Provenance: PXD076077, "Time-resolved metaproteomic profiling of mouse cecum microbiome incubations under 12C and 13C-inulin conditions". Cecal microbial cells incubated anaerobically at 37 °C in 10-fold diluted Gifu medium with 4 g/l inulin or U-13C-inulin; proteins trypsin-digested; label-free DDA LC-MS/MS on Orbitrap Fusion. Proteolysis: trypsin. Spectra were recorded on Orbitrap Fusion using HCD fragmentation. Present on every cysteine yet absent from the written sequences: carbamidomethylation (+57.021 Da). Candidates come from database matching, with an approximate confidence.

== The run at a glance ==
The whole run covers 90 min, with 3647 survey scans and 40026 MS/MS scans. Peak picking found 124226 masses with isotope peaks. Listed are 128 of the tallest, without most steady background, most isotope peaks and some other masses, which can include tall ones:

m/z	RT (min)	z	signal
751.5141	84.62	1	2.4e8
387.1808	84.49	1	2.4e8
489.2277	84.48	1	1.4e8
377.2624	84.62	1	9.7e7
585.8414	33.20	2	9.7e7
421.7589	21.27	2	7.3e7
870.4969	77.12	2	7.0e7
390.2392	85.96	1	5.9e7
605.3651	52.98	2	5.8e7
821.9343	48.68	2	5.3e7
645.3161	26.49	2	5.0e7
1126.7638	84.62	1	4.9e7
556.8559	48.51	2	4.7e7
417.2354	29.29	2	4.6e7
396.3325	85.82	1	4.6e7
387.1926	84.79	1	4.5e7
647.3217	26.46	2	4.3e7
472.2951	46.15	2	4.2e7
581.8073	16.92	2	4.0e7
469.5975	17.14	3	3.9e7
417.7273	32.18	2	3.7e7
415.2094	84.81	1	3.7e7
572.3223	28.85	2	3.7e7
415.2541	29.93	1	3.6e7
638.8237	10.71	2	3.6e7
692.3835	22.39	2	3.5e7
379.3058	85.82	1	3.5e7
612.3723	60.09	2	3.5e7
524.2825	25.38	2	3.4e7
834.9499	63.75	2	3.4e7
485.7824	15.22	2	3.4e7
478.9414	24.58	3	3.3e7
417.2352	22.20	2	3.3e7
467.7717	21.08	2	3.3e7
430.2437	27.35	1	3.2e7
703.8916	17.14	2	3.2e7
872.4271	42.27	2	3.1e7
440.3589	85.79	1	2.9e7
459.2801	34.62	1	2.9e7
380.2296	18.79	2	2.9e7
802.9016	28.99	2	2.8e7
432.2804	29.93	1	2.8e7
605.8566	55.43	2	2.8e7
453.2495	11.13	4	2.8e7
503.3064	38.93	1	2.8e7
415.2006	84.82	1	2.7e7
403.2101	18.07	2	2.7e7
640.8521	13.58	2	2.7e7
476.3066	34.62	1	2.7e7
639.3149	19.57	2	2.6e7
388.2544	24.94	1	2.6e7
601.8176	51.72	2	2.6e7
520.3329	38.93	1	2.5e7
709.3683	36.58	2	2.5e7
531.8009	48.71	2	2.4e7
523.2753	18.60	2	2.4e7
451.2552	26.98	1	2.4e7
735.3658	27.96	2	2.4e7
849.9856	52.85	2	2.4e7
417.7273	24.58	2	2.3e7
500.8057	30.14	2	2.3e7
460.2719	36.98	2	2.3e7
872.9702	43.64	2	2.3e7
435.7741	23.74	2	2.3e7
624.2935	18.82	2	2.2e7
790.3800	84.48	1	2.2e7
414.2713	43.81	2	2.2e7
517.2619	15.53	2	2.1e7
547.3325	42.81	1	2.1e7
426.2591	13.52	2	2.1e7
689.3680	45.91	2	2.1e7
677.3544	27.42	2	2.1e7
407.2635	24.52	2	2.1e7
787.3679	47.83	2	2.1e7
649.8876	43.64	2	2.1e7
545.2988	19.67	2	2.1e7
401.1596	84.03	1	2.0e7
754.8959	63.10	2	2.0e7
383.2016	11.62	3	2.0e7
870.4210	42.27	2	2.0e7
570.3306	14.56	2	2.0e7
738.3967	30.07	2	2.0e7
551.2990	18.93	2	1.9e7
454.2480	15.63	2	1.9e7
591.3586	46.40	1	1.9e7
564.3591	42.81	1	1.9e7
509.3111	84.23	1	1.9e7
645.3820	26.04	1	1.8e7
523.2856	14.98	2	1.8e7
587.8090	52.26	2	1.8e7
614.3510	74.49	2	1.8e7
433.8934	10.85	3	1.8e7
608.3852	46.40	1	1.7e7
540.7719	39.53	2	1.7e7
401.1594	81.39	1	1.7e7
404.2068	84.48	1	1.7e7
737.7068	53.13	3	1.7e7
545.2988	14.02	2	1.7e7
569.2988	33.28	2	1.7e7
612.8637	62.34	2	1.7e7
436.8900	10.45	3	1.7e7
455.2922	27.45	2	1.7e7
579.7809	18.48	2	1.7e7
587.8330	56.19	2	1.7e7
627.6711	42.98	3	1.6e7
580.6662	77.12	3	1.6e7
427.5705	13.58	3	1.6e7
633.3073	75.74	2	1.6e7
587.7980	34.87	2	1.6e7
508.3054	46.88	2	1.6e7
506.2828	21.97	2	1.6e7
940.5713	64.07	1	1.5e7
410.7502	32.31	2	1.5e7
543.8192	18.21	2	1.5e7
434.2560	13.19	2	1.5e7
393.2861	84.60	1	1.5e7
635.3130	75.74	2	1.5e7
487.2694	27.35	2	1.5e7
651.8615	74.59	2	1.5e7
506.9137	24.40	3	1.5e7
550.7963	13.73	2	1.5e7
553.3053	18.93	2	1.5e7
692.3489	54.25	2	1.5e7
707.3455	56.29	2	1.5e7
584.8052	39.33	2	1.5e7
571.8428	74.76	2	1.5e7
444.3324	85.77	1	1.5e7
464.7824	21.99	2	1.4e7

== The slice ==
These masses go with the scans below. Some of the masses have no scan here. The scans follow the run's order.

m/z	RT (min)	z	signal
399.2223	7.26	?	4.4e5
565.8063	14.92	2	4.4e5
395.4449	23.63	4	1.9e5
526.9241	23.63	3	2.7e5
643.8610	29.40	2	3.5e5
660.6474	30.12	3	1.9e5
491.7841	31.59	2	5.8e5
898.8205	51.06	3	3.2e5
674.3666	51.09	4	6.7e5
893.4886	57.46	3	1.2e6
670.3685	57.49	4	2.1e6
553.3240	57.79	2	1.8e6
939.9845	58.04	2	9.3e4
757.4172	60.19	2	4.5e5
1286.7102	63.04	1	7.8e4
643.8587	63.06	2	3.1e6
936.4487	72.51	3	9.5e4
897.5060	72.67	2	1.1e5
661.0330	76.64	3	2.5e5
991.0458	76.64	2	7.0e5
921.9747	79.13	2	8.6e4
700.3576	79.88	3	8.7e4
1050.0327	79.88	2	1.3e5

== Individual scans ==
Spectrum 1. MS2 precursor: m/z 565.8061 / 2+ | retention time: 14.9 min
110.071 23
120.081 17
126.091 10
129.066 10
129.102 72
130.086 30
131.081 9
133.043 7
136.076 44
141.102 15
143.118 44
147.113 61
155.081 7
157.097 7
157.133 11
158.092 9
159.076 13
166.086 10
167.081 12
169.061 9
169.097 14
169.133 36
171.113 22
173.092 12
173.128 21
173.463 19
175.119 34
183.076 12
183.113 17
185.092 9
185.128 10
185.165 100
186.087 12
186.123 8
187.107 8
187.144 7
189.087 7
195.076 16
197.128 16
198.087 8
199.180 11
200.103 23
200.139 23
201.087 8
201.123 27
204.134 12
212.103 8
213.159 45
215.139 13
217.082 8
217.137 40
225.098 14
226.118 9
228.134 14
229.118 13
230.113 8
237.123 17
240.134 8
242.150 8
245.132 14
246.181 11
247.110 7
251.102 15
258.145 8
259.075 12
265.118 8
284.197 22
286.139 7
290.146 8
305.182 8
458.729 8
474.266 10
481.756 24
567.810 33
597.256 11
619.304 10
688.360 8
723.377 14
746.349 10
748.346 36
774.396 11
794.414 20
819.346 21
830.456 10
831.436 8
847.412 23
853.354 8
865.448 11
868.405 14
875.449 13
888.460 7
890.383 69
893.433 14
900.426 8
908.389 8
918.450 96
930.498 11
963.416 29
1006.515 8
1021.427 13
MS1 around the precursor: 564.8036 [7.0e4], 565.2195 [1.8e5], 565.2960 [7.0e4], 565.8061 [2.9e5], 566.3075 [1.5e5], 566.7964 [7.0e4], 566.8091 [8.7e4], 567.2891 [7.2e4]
Proposed sequence: LVAVEQDATGK (confidence 99%)
Peaks accounted for: 129.102 (y1-H2O) | 130.086 (y1-NH3) | 147.113 (y1) | 185.165 (a2) | 186.123 (y2-H2O) | 187.107 (y2-NH3) | 204.134 (y2) | 212.103 (int(ATG-H2O)) | 213.159 (b2) | 230.113 (int(ATG)) | 237.123 (y5-H2O(2+)) | 284.197 (b3) | 305.182 (y3) | 619.304 (y6) | 748.346 (y7) | 847.412 (y8) | 918.450 (y9)

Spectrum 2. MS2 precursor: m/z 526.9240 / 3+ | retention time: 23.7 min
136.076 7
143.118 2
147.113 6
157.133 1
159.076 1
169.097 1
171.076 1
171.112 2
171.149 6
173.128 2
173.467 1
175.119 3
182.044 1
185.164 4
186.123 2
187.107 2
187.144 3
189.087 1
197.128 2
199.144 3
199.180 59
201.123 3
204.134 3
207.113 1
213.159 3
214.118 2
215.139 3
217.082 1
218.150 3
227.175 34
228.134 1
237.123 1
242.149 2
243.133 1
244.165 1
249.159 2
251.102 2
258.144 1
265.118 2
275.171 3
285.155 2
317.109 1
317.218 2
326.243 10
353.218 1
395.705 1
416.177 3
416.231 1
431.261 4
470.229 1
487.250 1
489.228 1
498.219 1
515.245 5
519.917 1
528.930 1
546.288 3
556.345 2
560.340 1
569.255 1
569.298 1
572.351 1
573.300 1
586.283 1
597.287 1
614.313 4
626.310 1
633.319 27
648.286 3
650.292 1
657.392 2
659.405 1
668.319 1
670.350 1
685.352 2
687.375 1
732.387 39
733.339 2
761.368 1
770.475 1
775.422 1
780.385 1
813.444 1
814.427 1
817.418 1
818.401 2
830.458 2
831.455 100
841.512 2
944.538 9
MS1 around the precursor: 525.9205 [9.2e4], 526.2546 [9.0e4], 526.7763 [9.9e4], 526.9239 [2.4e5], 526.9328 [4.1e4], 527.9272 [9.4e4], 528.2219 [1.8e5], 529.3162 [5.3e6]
Proposed sequence: IGIHEMHIEEDAGK (confidence 90%)
Peaks accounted for: 143.118 (a2) | 147.113 (y1) | 171.112 (b2) | 186.123 (y2-H2O) | 187.107 (y2-NH3) | 204.134 (y2) | 258.144 (y3-NH3) | 275.171 (y3) | 489.228 (y13(3+)) | 586.283 (b10-H2O(2+)) | 648.286 (y6) | 733.339 (y13(2+)) | 761.368 (y7) | 818.401 (b7)

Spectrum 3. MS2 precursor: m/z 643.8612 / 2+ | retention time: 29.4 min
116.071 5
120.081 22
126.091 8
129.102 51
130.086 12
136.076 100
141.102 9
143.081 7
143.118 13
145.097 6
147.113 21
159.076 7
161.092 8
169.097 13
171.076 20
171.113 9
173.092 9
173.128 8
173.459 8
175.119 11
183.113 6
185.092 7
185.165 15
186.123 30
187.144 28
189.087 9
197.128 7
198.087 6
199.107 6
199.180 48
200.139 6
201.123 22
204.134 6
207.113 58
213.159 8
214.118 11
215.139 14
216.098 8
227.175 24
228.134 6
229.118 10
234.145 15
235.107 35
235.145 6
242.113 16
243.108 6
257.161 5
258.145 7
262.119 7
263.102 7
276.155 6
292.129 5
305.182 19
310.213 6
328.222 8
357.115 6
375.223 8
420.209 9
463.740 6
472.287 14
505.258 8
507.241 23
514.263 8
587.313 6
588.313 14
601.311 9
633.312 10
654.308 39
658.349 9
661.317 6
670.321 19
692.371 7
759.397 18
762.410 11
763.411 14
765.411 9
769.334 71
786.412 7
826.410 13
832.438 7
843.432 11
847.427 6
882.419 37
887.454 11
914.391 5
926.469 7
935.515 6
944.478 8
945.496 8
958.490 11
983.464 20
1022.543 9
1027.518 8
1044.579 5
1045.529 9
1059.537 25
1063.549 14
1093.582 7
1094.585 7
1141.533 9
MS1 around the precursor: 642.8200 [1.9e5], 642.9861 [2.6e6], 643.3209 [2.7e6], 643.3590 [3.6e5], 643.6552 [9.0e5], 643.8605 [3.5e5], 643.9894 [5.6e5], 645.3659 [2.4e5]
Proposed sequence: LITAQTADSPLR with an M+1 precursor (confidence 90%)
Peaks accounted for: 175.119 (y1) | 199.180 (a2) | 227.175 (b2) | 310.213 (b3-H2O) | 328.222 (b3) | 472.287 (y4) | 587.313 (y5) | 588.313 (y5 M+1) | 658.349 (y6) | 759.397 (y7) | 887.454 (y8) | 958.490 (y9) | 1059.537 (y10) | 1093.582 (b11-H2O) | 1094.585 (b11-H2O M+1)

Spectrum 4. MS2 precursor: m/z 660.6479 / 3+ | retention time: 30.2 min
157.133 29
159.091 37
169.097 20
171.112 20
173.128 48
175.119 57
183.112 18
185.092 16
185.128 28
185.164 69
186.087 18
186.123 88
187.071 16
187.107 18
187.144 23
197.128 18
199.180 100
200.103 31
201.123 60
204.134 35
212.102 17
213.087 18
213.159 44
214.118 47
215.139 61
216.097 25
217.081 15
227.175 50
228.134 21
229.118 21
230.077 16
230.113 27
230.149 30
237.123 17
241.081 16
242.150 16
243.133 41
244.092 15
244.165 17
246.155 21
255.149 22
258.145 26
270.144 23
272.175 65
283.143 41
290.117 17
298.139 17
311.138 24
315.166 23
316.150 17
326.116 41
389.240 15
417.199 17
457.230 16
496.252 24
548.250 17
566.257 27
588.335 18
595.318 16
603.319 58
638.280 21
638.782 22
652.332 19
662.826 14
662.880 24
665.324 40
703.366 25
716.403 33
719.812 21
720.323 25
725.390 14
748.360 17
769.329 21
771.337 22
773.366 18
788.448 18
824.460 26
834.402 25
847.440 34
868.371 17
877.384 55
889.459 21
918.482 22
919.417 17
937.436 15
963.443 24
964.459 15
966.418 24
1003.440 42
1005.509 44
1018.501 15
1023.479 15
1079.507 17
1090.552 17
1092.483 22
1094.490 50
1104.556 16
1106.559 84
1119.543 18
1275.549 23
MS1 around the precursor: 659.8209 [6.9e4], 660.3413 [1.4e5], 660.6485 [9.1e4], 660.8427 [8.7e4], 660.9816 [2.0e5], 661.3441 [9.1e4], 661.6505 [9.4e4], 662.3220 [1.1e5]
Proposed sequence: IIVDTYGGSAPHGGGCFSGK (confidence 90%)
Peaks accounted for: 186.123 (y2-H2O) | 187.107 (y2-NH3) | 199.180 (a2) | 204.134 (y2) | 227.175 (b2) | 638.280 (y14(2+)) | 638.782 (y14(2+) M+1) | 719.812 (y15(2+)) | 769.329 (y8) | 868.371 (y18-H2O(2+)) | 877.384 (y18(2+)) | 1003.440 (y10) | 1275.549 (y14)

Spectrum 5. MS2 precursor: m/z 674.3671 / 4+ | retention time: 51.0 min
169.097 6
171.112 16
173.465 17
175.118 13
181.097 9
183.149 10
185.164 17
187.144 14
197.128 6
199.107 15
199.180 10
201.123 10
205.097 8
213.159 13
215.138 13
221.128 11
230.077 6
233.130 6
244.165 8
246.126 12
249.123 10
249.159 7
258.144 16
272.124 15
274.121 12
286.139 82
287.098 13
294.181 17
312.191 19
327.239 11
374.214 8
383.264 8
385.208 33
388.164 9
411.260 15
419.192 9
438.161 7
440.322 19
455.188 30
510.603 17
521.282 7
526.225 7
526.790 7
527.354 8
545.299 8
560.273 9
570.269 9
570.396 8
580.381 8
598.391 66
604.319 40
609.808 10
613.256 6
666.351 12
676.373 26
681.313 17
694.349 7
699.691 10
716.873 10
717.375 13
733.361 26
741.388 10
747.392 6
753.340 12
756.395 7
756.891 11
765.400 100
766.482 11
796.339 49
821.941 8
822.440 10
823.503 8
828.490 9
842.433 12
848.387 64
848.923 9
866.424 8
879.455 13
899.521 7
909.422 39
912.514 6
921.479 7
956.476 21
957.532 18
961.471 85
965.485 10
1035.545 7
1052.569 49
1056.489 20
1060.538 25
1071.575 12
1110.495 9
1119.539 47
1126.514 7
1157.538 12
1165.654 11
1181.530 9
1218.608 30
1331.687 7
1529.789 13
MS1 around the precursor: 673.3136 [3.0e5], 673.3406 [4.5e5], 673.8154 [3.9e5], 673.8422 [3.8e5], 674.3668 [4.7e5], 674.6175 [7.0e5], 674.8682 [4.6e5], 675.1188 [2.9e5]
Proposed sequence: no confident match

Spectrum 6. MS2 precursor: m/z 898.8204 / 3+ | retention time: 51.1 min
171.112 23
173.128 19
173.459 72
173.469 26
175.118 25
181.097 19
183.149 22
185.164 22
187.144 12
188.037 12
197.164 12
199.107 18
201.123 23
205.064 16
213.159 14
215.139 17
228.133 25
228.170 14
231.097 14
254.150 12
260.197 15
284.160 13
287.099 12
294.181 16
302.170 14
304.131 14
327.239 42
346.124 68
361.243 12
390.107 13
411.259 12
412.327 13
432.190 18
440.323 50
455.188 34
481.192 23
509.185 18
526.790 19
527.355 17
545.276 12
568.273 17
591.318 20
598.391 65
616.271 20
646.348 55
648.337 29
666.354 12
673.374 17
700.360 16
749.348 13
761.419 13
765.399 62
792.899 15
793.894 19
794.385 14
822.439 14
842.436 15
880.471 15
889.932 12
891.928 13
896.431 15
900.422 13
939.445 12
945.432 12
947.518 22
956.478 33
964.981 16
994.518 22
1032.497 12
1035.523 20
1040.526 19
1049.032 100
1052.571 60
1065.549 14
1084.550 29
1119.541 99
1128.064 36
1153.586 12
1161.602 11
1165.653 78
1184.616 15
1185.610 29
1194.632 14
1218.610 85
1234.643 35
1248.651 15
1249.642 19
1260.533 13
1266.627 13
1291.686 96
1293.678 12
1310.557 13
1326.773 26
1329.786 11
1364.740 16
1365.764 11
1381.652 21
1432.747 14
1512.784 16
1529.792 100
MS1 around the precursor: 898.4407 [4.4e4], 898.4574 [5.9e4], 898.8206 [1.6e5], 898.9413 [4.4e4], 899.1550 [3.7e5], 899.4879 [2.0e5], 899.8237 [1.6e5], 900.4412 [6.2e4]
Proposed sequence: no reliable match

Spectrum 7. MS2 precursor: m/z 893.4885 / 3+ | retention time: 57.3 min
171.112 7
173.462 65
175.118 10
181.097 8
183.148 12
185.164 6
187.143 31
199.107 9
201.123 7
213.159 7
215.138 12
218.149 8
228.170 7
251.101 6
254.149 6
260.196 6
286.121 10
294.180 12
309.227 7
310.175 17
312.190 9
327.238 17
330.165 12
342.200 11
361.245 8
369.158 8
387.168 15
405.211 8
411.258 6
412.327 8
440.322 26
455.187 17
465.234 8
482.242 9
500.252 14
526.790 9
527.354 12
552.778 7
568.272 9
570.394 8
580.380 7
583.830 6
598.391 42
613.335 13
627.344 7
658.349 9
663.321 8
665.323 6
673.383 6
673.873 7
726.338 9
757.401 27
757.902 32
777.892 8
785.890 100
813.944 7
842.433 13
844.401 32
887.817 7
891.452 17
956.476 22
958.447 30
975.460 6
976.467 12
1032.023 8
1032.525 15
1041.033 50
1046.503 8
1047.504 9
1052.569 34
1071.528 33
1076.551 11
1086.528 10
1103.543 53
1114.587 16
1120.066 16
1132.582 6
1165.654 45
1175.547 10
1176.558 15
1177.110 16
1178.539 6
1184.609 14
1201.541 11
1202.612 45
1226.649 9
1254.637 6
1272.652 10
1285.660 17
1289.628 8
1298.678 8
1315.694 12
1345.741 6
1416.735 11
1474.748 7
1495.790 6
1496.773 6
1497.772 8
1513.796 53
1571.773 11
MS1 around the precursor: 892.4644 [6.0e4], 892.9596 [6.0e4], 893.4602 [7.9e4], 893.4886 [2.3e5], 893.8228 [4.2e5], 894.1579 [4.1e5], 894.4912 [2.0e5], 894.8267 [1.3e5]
Proposed sequence: KVVISAPAGNDLPTIVFNTNHETLK (confidence 99%)
Peaks accounted for: 171.112 (int(PT-CO)) | 181.097 (int(PT-H2O)) | 185.164 (int(VI-CO)) | 187.143 (int(TI-CO)) | 199.107 (int(PT)) | 201.123 (int(IS)) | 213.159 (int(VI)) | 215.138 (int(TI)) | 228.170 (b2) | 260.196 (y2) | 294.180 (int(LPT-H2O)) | 309.227 (b3-H2O) | 312.190 (int(LPT)) | 327.238 (b3) | 361.245 (y3) | 411.258 (int(PTIV)) | 412.327 (a4) | 440.322 (b4) | 455.187 (int(PAGND)) | 526.790 (b11(2+)) | 527.354 (b5) | 568.272 (int(PAGNDL)) | 570.394 (a6) | 580.380 (b6-H2O) | 598.391 (b6) | 627.344 (y5) | 658.349 (y11(2+)) | 673.873 (b14-NH3(2+)) | 757.401 (y13(2+)) | 757.902 (y13(2+) M+1) | 813.944 (y14(2+)) | 842.433 (y7) | 887.817 (p-NH3(3+)) | 956.476 (y8) | 1032.023 (y19-H2O(2+)) | 1032.525 (y19-NH3(2+)) | 1041.033 (y19(2+)) | 1052.569 (b11) | 1076.551 (y20(2+)) | 1103.543 (y9) | 1120.066 (y21(2+)) | 1165.654 (b12) | 1184.609 (y10-H2O) | 1202.612 (y10) | 1298.678 (y11-NH3) | 1315.694 (y11) | 1345.741 (b14-H2O) | 1416.735 (y12) | 1495.790 (y13-H2O) | 1496.773 (y13-NH3) | 1497.772 (y13-NH3 M+1) | 1513.796 (y13)

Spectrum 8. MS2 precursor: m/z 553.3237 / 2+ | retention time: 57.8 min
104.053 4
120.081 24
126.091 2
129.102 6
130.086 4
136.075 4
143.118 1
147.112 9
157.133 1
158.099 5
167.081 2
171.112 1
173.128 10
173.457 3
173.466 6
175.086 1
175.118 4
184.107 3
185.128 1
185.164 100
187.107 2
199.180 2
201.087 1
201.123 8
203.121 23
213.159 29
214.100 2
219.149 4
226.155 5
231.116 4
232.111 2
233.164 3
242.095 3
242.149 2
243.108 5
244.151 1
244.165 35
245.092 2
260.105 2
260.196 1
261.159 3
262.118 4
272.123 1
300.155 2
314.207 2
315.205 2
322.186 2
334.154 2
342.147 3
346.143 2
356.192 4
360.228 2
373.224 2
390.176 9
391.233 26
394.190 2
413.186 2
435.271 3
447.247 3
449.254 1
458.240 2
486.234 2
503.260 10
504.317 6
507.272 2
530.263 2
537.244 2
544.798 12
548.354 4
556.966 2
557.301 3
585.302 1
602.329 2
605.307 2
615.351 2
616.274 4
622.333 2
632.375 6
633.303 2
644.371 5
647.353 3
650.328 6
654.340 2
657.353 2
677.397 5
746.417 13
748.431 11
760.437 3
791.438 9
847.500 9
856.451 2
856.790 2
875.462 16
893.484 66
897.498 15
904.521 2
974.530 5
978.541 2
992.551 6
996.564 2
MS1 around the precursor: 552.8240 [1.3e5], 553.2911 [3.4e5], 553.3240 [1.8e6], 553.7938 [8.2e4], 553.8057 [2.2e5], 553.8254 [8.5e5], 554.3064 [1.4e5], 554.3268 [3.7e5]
Proposed sequence: LVFNQIFPK (confidence 99%)
Peaks accounted for: 120.081 (imm F) | 129.102 (y1-H2O) | 130.086 (y1-NH3) | 147.112 (y1) | 185.164 (a2) | 213.159 (b2) | 226.155 (y2-H2O) | 233.164 (int(IF-CO)) | 242.149 (int(QI)) | 243.108 (int(NQ)) | 244.151 (y4-NH3(2+)) | 244.165 (y2) | 261.159 (int(IF)) | 262.118 (int(FN)) | 356.192 (int(NQI)) | 360.228 (b3) | 373.224 (y3-H2O) | 390.176 (int(FNQ)) | 391.233 (y3) | 447.247 (y7(2+)) | 503.260 (int(FNQI)) | 504.317 (y4) | 585.302 (b5-NH3) | 602.329 (b5) | 615.351 (y5-NH3) | 632.375 (y5) | 746.417 (y6) | 893.484 (y7) | 992.551 (y8)

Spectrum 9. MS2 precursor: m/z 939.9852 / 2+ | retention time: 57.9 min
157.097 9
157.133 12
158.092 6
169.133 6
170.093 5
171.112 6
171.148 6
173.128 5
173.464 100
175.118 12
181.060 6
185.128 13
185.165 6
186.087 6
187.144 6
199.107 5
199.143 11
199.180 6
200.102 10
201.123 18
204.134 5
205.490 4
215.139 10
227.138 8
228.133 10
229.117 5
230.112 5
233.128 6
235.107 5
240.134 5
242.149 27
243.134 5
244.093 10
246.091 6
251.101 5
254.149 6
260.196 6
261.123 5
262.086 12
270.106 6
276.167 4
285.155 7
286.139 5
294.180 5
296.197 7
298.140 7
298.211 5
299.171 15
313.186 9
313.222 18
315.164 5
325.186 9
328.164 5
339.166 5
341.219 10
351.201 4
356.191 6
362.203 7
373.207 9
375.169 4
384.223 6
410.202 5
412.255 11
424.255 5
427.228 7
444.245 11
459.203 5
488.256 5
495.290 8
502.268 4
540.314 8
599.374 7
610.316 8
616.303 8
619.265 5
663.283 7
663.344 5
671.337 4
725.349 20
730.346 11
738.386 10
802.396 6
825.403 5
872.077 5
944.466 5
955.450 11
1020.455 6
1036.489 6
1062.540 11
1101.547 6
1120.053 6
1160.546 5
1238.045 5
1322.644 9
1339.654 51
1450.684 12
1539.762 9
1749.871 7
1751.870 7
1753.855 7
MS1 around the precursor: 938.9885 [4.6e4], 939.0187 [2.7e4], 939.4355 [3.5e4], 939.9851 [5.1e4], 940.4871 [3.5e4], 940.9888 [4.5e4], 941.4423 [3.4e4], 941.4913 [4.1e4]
Proposed sequence: AIGVAQPTSVMVDTFGTGK (confidence 99%)
Peaks accounted for: 157.133 (a2) | 185.128 (b2) | 204.134 (y2) | 228.133 (int(GVA)) | 242.149 (b3) | 286.139 (int(PTS)) | 299.171 (int(VAQ)) | 313.222 (a4) | 341.219 (b4) | 356.191 (int(GVAQ)) | 362.203 (y4) | 412.255 (b5) | 540.314 (b6) | 610.316 (y6) | 725.349 (y7) | 955.450 (y9) | 1339.654 (y13) | 1450.684 (y14-NH3)

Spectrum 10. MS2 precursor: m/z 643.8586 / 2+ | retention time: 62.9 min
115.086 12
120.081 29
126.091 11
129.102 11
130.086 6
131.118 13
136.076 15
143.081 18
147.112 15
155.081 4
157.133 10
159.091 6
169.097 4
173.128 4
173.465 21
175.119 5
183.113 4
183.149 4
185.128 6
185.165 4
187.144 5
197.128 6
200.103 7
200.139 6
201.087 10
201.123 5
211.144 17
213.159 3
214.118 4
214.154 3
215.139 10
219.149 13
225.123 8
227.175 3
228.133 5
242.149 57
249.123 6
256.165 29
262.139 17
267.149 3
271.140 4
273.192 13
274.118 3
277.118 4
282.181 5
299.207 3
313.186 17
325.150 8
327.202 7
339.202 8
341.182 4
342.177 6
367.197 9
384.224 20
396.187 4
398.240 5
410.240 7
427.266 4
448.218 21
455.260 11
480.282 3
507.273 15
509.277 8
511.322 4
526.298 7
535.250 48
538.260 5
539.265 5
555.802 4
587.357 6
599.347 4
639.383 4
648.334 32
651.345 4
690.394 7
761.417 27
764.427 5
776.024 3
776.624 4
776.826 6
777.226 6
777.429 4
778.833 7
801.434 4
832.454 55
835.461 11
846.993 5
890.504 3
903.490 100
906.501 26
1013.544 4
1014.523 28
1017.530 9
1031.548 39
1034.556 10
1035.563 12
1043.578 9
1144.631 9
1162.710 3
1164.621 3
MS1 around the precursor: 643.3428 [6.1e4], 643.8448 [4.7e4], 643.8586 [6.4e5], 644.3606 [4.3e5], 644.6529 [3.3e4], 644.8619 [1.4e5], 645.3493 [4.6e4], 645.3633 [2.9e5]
Proposed sequence: AALQAALLSWDK (confidence 99%)
Peaks accounted for: 115.086 (a2) | 129.102 (y1-H2O) | 130.086 (y1-NH3) | 143.081 (b2) | 147.112 (y1) | 157.133 (int(AL-CO)) | 159.091 (imm W) | 173.128 (int(LS-CO)) | 183.113 (int(LS-H2O)) | 185.128 (int(AL)) | 200.103 (int(QA)) | 201.123 (int(LS)) | 214.154 (int(LQ-CO)) | 227.175 (int(LL)) | 242.149 (int(LQ)) | 256.165 (b3) | 262.139 (y2) | 271.140 (int(QAA)) | 274.118 (int(SW)) | 313.186 (int(ALQ)) | 367.197 (b4-NH3) | 384.224 (b4) | 427.266 (a5) | 448.218 (y3) | 455.260 (b5) | 507.273 (y9-H2O(2+)) | 526.298 (b6) | 535.250 (y4) | 639.383 (b7) | 648.334 (y5) | 761.417 (y6) | 832.454 (y7) | 903.490 (y8) | 1013.544 (y9-H2O) | 1014.523 (y9-NH3) | 1031.548 (y9) | 1144.631 (y10)

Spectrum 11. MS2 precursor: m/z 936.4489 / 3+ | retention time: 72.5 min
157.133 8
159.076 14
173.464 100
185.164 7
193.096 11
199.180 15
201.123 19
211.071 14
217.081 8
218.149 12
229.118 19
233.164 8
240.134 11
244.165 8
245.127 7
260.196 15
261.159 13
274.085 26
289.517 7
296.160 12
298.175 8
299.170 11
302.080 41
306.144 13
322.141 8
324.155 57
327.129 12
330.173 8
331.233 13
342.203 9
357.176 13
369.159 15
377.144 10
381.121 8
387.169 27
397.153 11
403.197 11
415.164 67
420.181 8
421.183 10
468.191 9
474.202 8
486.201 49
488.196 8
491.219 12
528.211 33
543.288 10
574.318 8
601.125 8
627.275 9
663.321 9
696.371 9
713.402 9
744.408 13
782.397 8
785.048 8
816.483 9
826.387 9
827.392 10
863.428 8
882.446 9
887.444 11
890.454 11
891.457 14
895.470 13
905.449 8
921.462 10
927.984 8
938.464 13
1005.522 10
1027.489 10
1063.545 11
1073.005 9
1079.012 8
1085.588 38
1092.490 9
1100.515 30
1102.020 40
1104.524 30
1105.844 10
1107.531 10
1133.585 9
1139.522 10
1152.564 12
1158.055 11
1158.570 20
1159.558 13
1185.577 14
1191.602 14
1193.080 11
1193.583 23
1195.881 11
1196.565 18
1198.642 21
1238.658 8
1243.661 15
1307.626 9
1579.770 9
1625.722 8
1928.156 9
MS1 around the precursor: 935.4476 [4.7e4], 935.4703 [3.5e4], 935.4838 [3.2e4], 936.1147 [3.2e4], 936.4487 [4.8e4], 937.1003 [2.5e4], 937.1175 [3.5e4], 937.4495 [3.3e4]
Proposed sequence: none found

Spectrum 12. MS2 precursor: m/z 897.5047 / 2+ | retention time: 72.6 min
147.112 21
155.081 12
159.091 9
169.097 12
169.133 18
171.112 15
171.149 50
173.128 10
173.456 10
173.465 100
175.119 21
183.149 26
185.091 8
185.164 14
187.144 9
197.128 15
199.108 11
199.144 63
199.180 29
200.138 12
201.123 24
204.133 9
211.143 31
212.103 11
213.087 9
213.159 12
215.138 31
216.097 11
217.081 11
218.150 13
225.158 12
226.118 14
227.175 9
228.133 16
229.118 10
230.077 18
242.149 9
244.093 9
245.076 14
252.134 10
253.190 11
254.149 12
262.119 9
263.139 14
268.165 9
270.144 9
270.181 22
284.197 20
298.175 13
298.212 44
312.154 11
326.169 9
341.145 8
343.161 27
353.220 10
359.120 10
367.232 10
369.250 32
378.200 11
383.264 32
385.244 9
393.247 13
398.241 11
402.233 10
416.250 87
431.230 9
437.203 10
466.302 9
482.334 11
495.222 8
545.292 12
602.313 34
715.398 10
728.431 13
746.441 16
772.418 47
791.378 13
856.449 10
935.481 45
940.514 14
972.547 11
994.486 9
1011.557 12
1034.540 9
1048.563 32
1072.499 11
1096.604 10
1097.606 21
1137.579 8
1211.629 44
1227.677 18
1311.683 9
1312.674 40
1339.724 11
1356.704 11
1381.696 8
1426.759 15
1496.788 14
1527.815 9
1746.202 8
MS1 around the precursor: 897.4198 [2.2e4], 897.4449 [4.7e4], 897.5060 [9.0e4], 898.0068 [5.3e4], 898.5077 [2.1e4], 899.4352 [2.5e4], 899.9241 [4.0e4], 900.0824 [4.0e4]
Proposed sequence: VVVALTYIYGIGEPTAK (confidence 99%)
Peaks accounted for: 147.112 (y1) | 171.149 (a2) | 199.144 (b2) | 200.138 (y2-H2O) | 201.123 (y2-NH3) | 218.150 (y2) | 228.133 (int(GIG)) | 252.134 (int(PTA-H2O)) | 270.144 (int(PTA)) | 270.181 (int(VVA)) | 284.197 (int(VAL)) | 298.212 (b3) | 369.250 (b4) | 378.200 (y8-NH3(2+)) | 383.264 (int(VVAL)) | 385.244 (int(VALT)) | 398.241 (y4-H2O) | 416.250 (y4) | 482.334 (b5) | 545.292 (y5) | 602.313 (y6) | 715.398 (y7) | 728.431 (b7-H2O) | 746.441 (b7) | 772.418 (y8) | 935.481 (y9) | 1048.563 (y10) | 1211.629 (y11) | 1312.674 (y12) | 1496.788 (y14)

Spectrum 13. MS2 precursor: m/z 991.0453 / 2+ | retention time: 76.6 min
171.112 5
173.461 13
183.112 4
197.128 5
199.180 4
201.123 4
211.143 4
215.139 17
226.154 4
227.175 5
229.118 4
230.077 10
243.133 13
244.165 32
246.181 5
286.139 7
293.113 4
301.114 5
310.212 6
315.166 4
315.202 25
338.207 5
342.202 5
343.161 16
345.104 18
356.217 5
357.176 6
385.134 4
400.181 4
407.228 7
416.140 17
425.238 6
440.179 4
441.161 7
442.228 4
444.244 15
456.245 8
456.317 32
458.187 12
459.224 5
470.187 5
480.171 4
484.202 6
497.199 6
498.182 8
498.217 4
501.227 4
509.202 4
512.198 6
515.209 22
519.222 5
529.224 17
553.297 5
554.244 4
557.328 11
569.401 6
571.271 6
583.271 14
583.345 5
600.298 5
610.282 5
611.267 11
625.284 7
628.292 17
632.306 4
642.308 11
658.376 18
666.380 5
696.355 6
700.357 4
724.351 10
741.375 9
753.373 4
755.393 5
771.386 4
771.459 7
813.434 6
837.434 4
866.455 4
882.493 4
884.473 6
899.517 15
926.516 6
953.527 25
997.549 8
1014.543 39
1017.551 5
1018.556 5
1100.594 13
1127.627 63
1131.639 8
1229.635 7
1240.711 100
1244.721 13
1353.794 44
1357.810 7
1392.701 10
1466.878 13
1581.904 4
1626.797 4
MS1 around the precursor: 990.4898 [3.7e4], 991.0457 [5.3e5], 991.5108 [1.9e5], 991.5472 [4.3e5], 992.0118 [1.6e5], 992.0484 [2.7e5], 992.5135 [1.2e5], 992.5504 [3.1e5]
Proposed sequence: VADNDLIILDQLTLEAPK (confidence 99%)
Peaks accounted for: 171.112 (b2) | 197.128 (int(LT-H2O)) | 199.180 (int(LI-CO)) | 201.123 (int(DL-CO)) | 215.139 (int(LT)) | 226.154 (y2-H2O) | 227.175 (int(LI)) | 229.118 (int(DL)) | 230.077 (int(DN)) | 243.133 (int(LE)) | 244.165 (y2) | 286.139 (b3) | 301.114 (int(ADN)) | 315.202 (y3) | 342.202 (int(DLI)) | 343.161 (int(NDL)) | 345.104 (int(DND)) | 357.176 (int(LDQ)) | 400.181 (b4) | 416.140 (int(ADND)) | 444.244 (y4) | 456.245 (int(NDLI)) | 458.187 (int(DNDL)) | 497.199 (b5-H2O) | 498.182 (b5-NH3) | 515.209 (b5) | 557.328 (y5) | 600.298 (a6) | 610.282 (b6-H2O) | 611.267 (b6-NH3) | 628.292 (b6) | 658.376 (y6) | 724.351 (b7-NH3) | 741.375 (b7) | 771.459 (y7) | 837.434 (b8-NH3) | 882.493 (y8-NH3) | 899.517 (y8) | 1014.543 (y9) | 1127.627 (y10) | 1240.711 (y11) | 1353.794 (y12) | 1466.878 (y13) | 1581.904 (y14)

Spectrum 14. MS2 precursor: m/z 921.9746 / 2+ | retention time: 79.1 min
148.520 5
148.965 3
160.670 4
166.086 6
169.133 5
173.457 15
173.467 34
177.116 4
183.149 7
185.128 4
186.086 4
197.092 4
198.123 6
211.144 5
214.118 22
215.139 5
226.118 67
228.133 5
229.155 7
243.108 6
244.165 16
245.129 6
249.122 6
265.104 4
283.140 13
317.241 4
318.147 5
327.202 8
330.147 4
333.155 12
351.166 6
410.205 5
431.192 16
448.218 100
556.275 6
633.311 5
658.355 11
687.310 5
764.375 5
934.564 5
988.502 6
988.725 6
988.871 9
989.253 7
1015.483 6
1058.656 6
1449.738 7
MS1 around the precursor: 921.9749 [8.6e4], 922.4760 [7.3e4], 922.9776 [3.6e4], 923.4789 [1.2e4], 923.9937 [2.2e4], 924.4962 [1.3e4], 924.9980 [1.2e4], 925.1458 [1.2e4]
Proposed sequence: GANLAEMTNLGLPIPQGF (confidence 90%)
Peaks accounted for: 166.086 (y1) | 243.108 (b3) | 283.140 (int(PQG)) | 333.155 (y3-H2O) | 351.166 (y3) | 410.205 (b5-NH3) | 431.192 (y4-NH3) | 448.218 (y4) | 556.275 (b6) | 658.355 (y6) | 687.310 (b7) | 1015.483 (b10)

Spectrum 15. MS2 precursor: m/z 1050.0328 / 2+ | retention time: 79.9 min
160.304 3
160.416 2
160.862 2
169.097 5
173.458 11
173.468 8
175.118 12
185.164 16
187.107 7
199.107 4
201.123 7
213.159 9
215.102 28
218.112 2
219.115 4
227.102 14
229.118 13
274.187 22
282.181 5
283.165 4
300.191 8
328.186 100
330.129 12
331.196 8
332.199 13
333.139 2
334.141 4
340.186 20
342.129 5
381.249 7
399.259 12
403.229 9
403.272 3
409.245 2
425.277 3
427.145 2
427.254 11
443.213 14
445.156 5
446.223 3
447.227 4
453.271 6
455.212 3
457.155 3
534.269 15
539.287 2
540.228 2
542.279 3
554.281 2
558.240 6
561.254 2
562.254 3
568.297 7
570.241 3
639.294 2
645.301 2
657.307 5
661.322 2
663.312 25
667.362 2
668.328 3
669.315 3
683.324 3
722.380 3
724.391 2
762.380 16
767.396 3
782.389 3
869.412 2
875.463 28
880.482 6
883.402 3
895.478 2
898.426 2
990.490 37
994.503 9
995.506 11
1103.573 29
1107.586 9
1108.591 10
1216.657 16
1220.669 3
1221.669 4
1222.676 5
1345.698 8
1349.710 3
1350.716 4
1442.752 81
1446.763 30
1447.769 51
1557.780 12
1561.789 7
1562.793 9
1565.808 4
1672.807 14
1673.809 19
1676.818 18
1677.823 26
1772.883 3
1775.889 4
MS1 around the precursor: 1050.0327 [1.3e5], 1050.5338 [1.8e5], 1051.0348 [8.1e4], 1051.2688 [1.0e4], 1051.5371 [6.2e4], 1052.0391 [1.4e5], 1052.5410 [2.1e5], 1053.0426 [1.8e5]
Proposed sequence: VDLVDDPELIDLVEMEVR (confidence 98%)
Peaks accounted for: 175.118 (y1) | 185.164 (int(LV-CO)) | 187.107 (a2) | 199.107 (int(PE-CO)) | 201.123 (int(DL-CO)) | 213.159 (int(LV)) | 215.102 (b2) | 227.102 (int(PE)) | 229.118 (int(DL)) | 274.187 (y2) | 300.191 (a3) | 328.186 (b3) | 330.129 (int(VDD)) | 340.186 (int(PEL)) | 342.129 (int(DPE)) | 399.259 (a4) | 403.229 (y3) | 409.245 (b4-H2O) | 427.254 (b4) | 443.213 (int(DLVD)) | 453.271 (int(PELI)) | 455.212 (int(DPEL)) | 457.155 (int(DDPE)) | 534.269 (y4) | 542.279 (b5) | 568.297 (int(PELID)) | 639.294 (b6-H2O) | 645.301 (y5-H2O) | 657.307 (b6) | 663.312 (y5) | 762.380 (y6) | 875.463 (y7) | 883.402 (b8) | 990.490 (y8) | 1103.573 (y9) | 1216.657 (y10) | 1345.698 (y11) | 1442.752 (y12) | 1557.780 (y13) | 1672.807 (y14) | 1673.809 (y14 M+1)

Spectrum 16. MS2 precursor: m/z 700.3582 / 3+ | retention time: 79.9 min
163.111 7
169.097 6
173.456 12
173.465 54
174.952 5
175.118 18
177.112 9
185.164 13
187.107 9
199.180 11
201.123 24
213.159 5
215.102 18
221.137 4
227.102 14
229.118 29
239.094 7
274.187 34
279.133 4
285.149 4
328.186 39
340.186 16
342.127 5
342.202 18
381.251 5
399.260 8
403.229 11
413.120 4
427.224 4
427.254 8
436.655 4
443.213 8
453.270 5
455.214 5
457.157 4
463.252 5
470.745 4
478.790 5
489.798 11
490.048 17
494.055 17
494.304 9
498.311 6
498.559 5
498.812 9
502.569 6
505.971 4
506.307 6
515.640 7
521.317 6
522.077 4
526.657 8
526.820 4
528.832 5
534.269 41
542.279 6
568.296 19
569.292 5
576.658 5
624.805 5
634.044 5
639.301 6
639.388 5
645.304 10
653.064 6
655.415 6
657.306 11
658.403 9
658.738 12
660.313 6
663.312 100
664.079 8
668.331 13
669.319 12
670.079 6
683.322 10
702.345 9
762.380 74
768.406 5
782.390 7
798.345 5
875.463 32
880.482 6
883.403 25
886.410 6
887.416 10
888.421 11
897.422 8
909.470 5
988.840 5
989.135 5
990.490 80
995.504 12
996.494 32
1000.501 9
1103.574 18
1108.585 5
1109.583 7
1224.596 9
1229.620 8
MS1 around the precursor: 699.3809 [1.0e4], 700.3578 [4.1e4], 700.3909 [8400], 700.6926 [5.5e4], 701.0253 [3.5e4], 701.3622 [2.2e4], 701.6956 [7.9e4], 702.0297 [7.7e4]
Same neutral mass as scan 15, in a different charge state and at about the same time. The peaks in common include scan 15's y2, y3, y4, y5, y6, y7, y8 and y9.
Proposed sequence: VDLVDDPELIDLVEMEVR (confidence 98%)
Peaks accounted for: 175.118 (y1) | 185.164 (int(LV-CO)) | 187.107 (a2) | 201.123 (int(DL-CO)) | 213.159 (int(LV)) | 215.102 (b2) | 227.102 (int(PE)) | 229.118 (int(DL)) | 274.187 (y2) | 328.186 (b3) | 340.186 (int(PEL)) | 342.127 (int(DPE)) | 342.202 (int(LID)) | 399.260 (a4) | 403.229 (y3) | 427.254 (b4) | 443.213 (int(DLVD)) | 453.270 (int(PELI)) | 455.214 (int(DPEL)) | 457.157 (int(DDPE)) | 534.269 (y4) | 542.279 (b5) | 568.296 (int(PELID)) | 639.301 (b6-H2O) | 645.304 (y5-H2O) | 657.306 (b6) | 663.312 (y5) | 762.380 (y6) | 875.463 (y7) | 883.403 (b8) | 990.490 (y8) | 996.494 (b9) | 1000.501 (y17(2+)) | 1103.574 (y9) | 1224.596 (b11)

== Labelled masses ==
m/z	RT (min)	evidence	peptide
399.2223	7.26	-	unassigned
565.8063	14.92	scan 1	LVAVEQDATGK
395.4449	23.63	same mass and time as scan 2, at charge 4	IGIHEMHIEEDAGK
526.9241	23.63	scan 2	IGIHEMHIEEDAGK
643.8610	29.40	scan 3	LITAQTADSPLR with an M+1 precursor
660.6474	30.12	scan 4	IIVDTYGGSAPHGGGCFSGK
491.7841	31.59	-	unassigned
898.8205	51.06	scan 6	unassigned
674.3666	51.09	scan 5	unassigned
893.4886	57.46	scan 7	KVVISAPAGNDLPTIVFNTNHETLK
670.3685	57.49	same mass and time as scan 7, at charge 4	KVVISAPAGNDLPTIVFNTNHETLK
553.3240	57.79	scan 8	LVFNQIFPK
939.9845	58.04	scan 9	AIGVAQPTSVMVDTFGTGK
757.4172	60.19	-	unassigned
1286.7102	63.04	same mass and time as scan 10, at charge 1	AALQAALLSWDK
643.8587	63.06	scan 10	AALQAALLSWDK
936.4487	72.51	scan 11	unassigned
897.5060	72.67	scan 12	VVVALTYIYGIGEPTAK
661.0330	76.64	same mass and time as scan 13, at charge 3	VADNDLIILDQLTLEAPK
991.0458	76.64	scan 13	VADNDLIILDQLTLEAPK
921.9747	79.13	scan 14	GANLAEMTNLGLPIPQGF
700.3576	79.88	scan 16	VDLVDDPELIDLVEMEVR
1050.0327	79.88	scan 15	VDLVDDPELIDLVEMEVR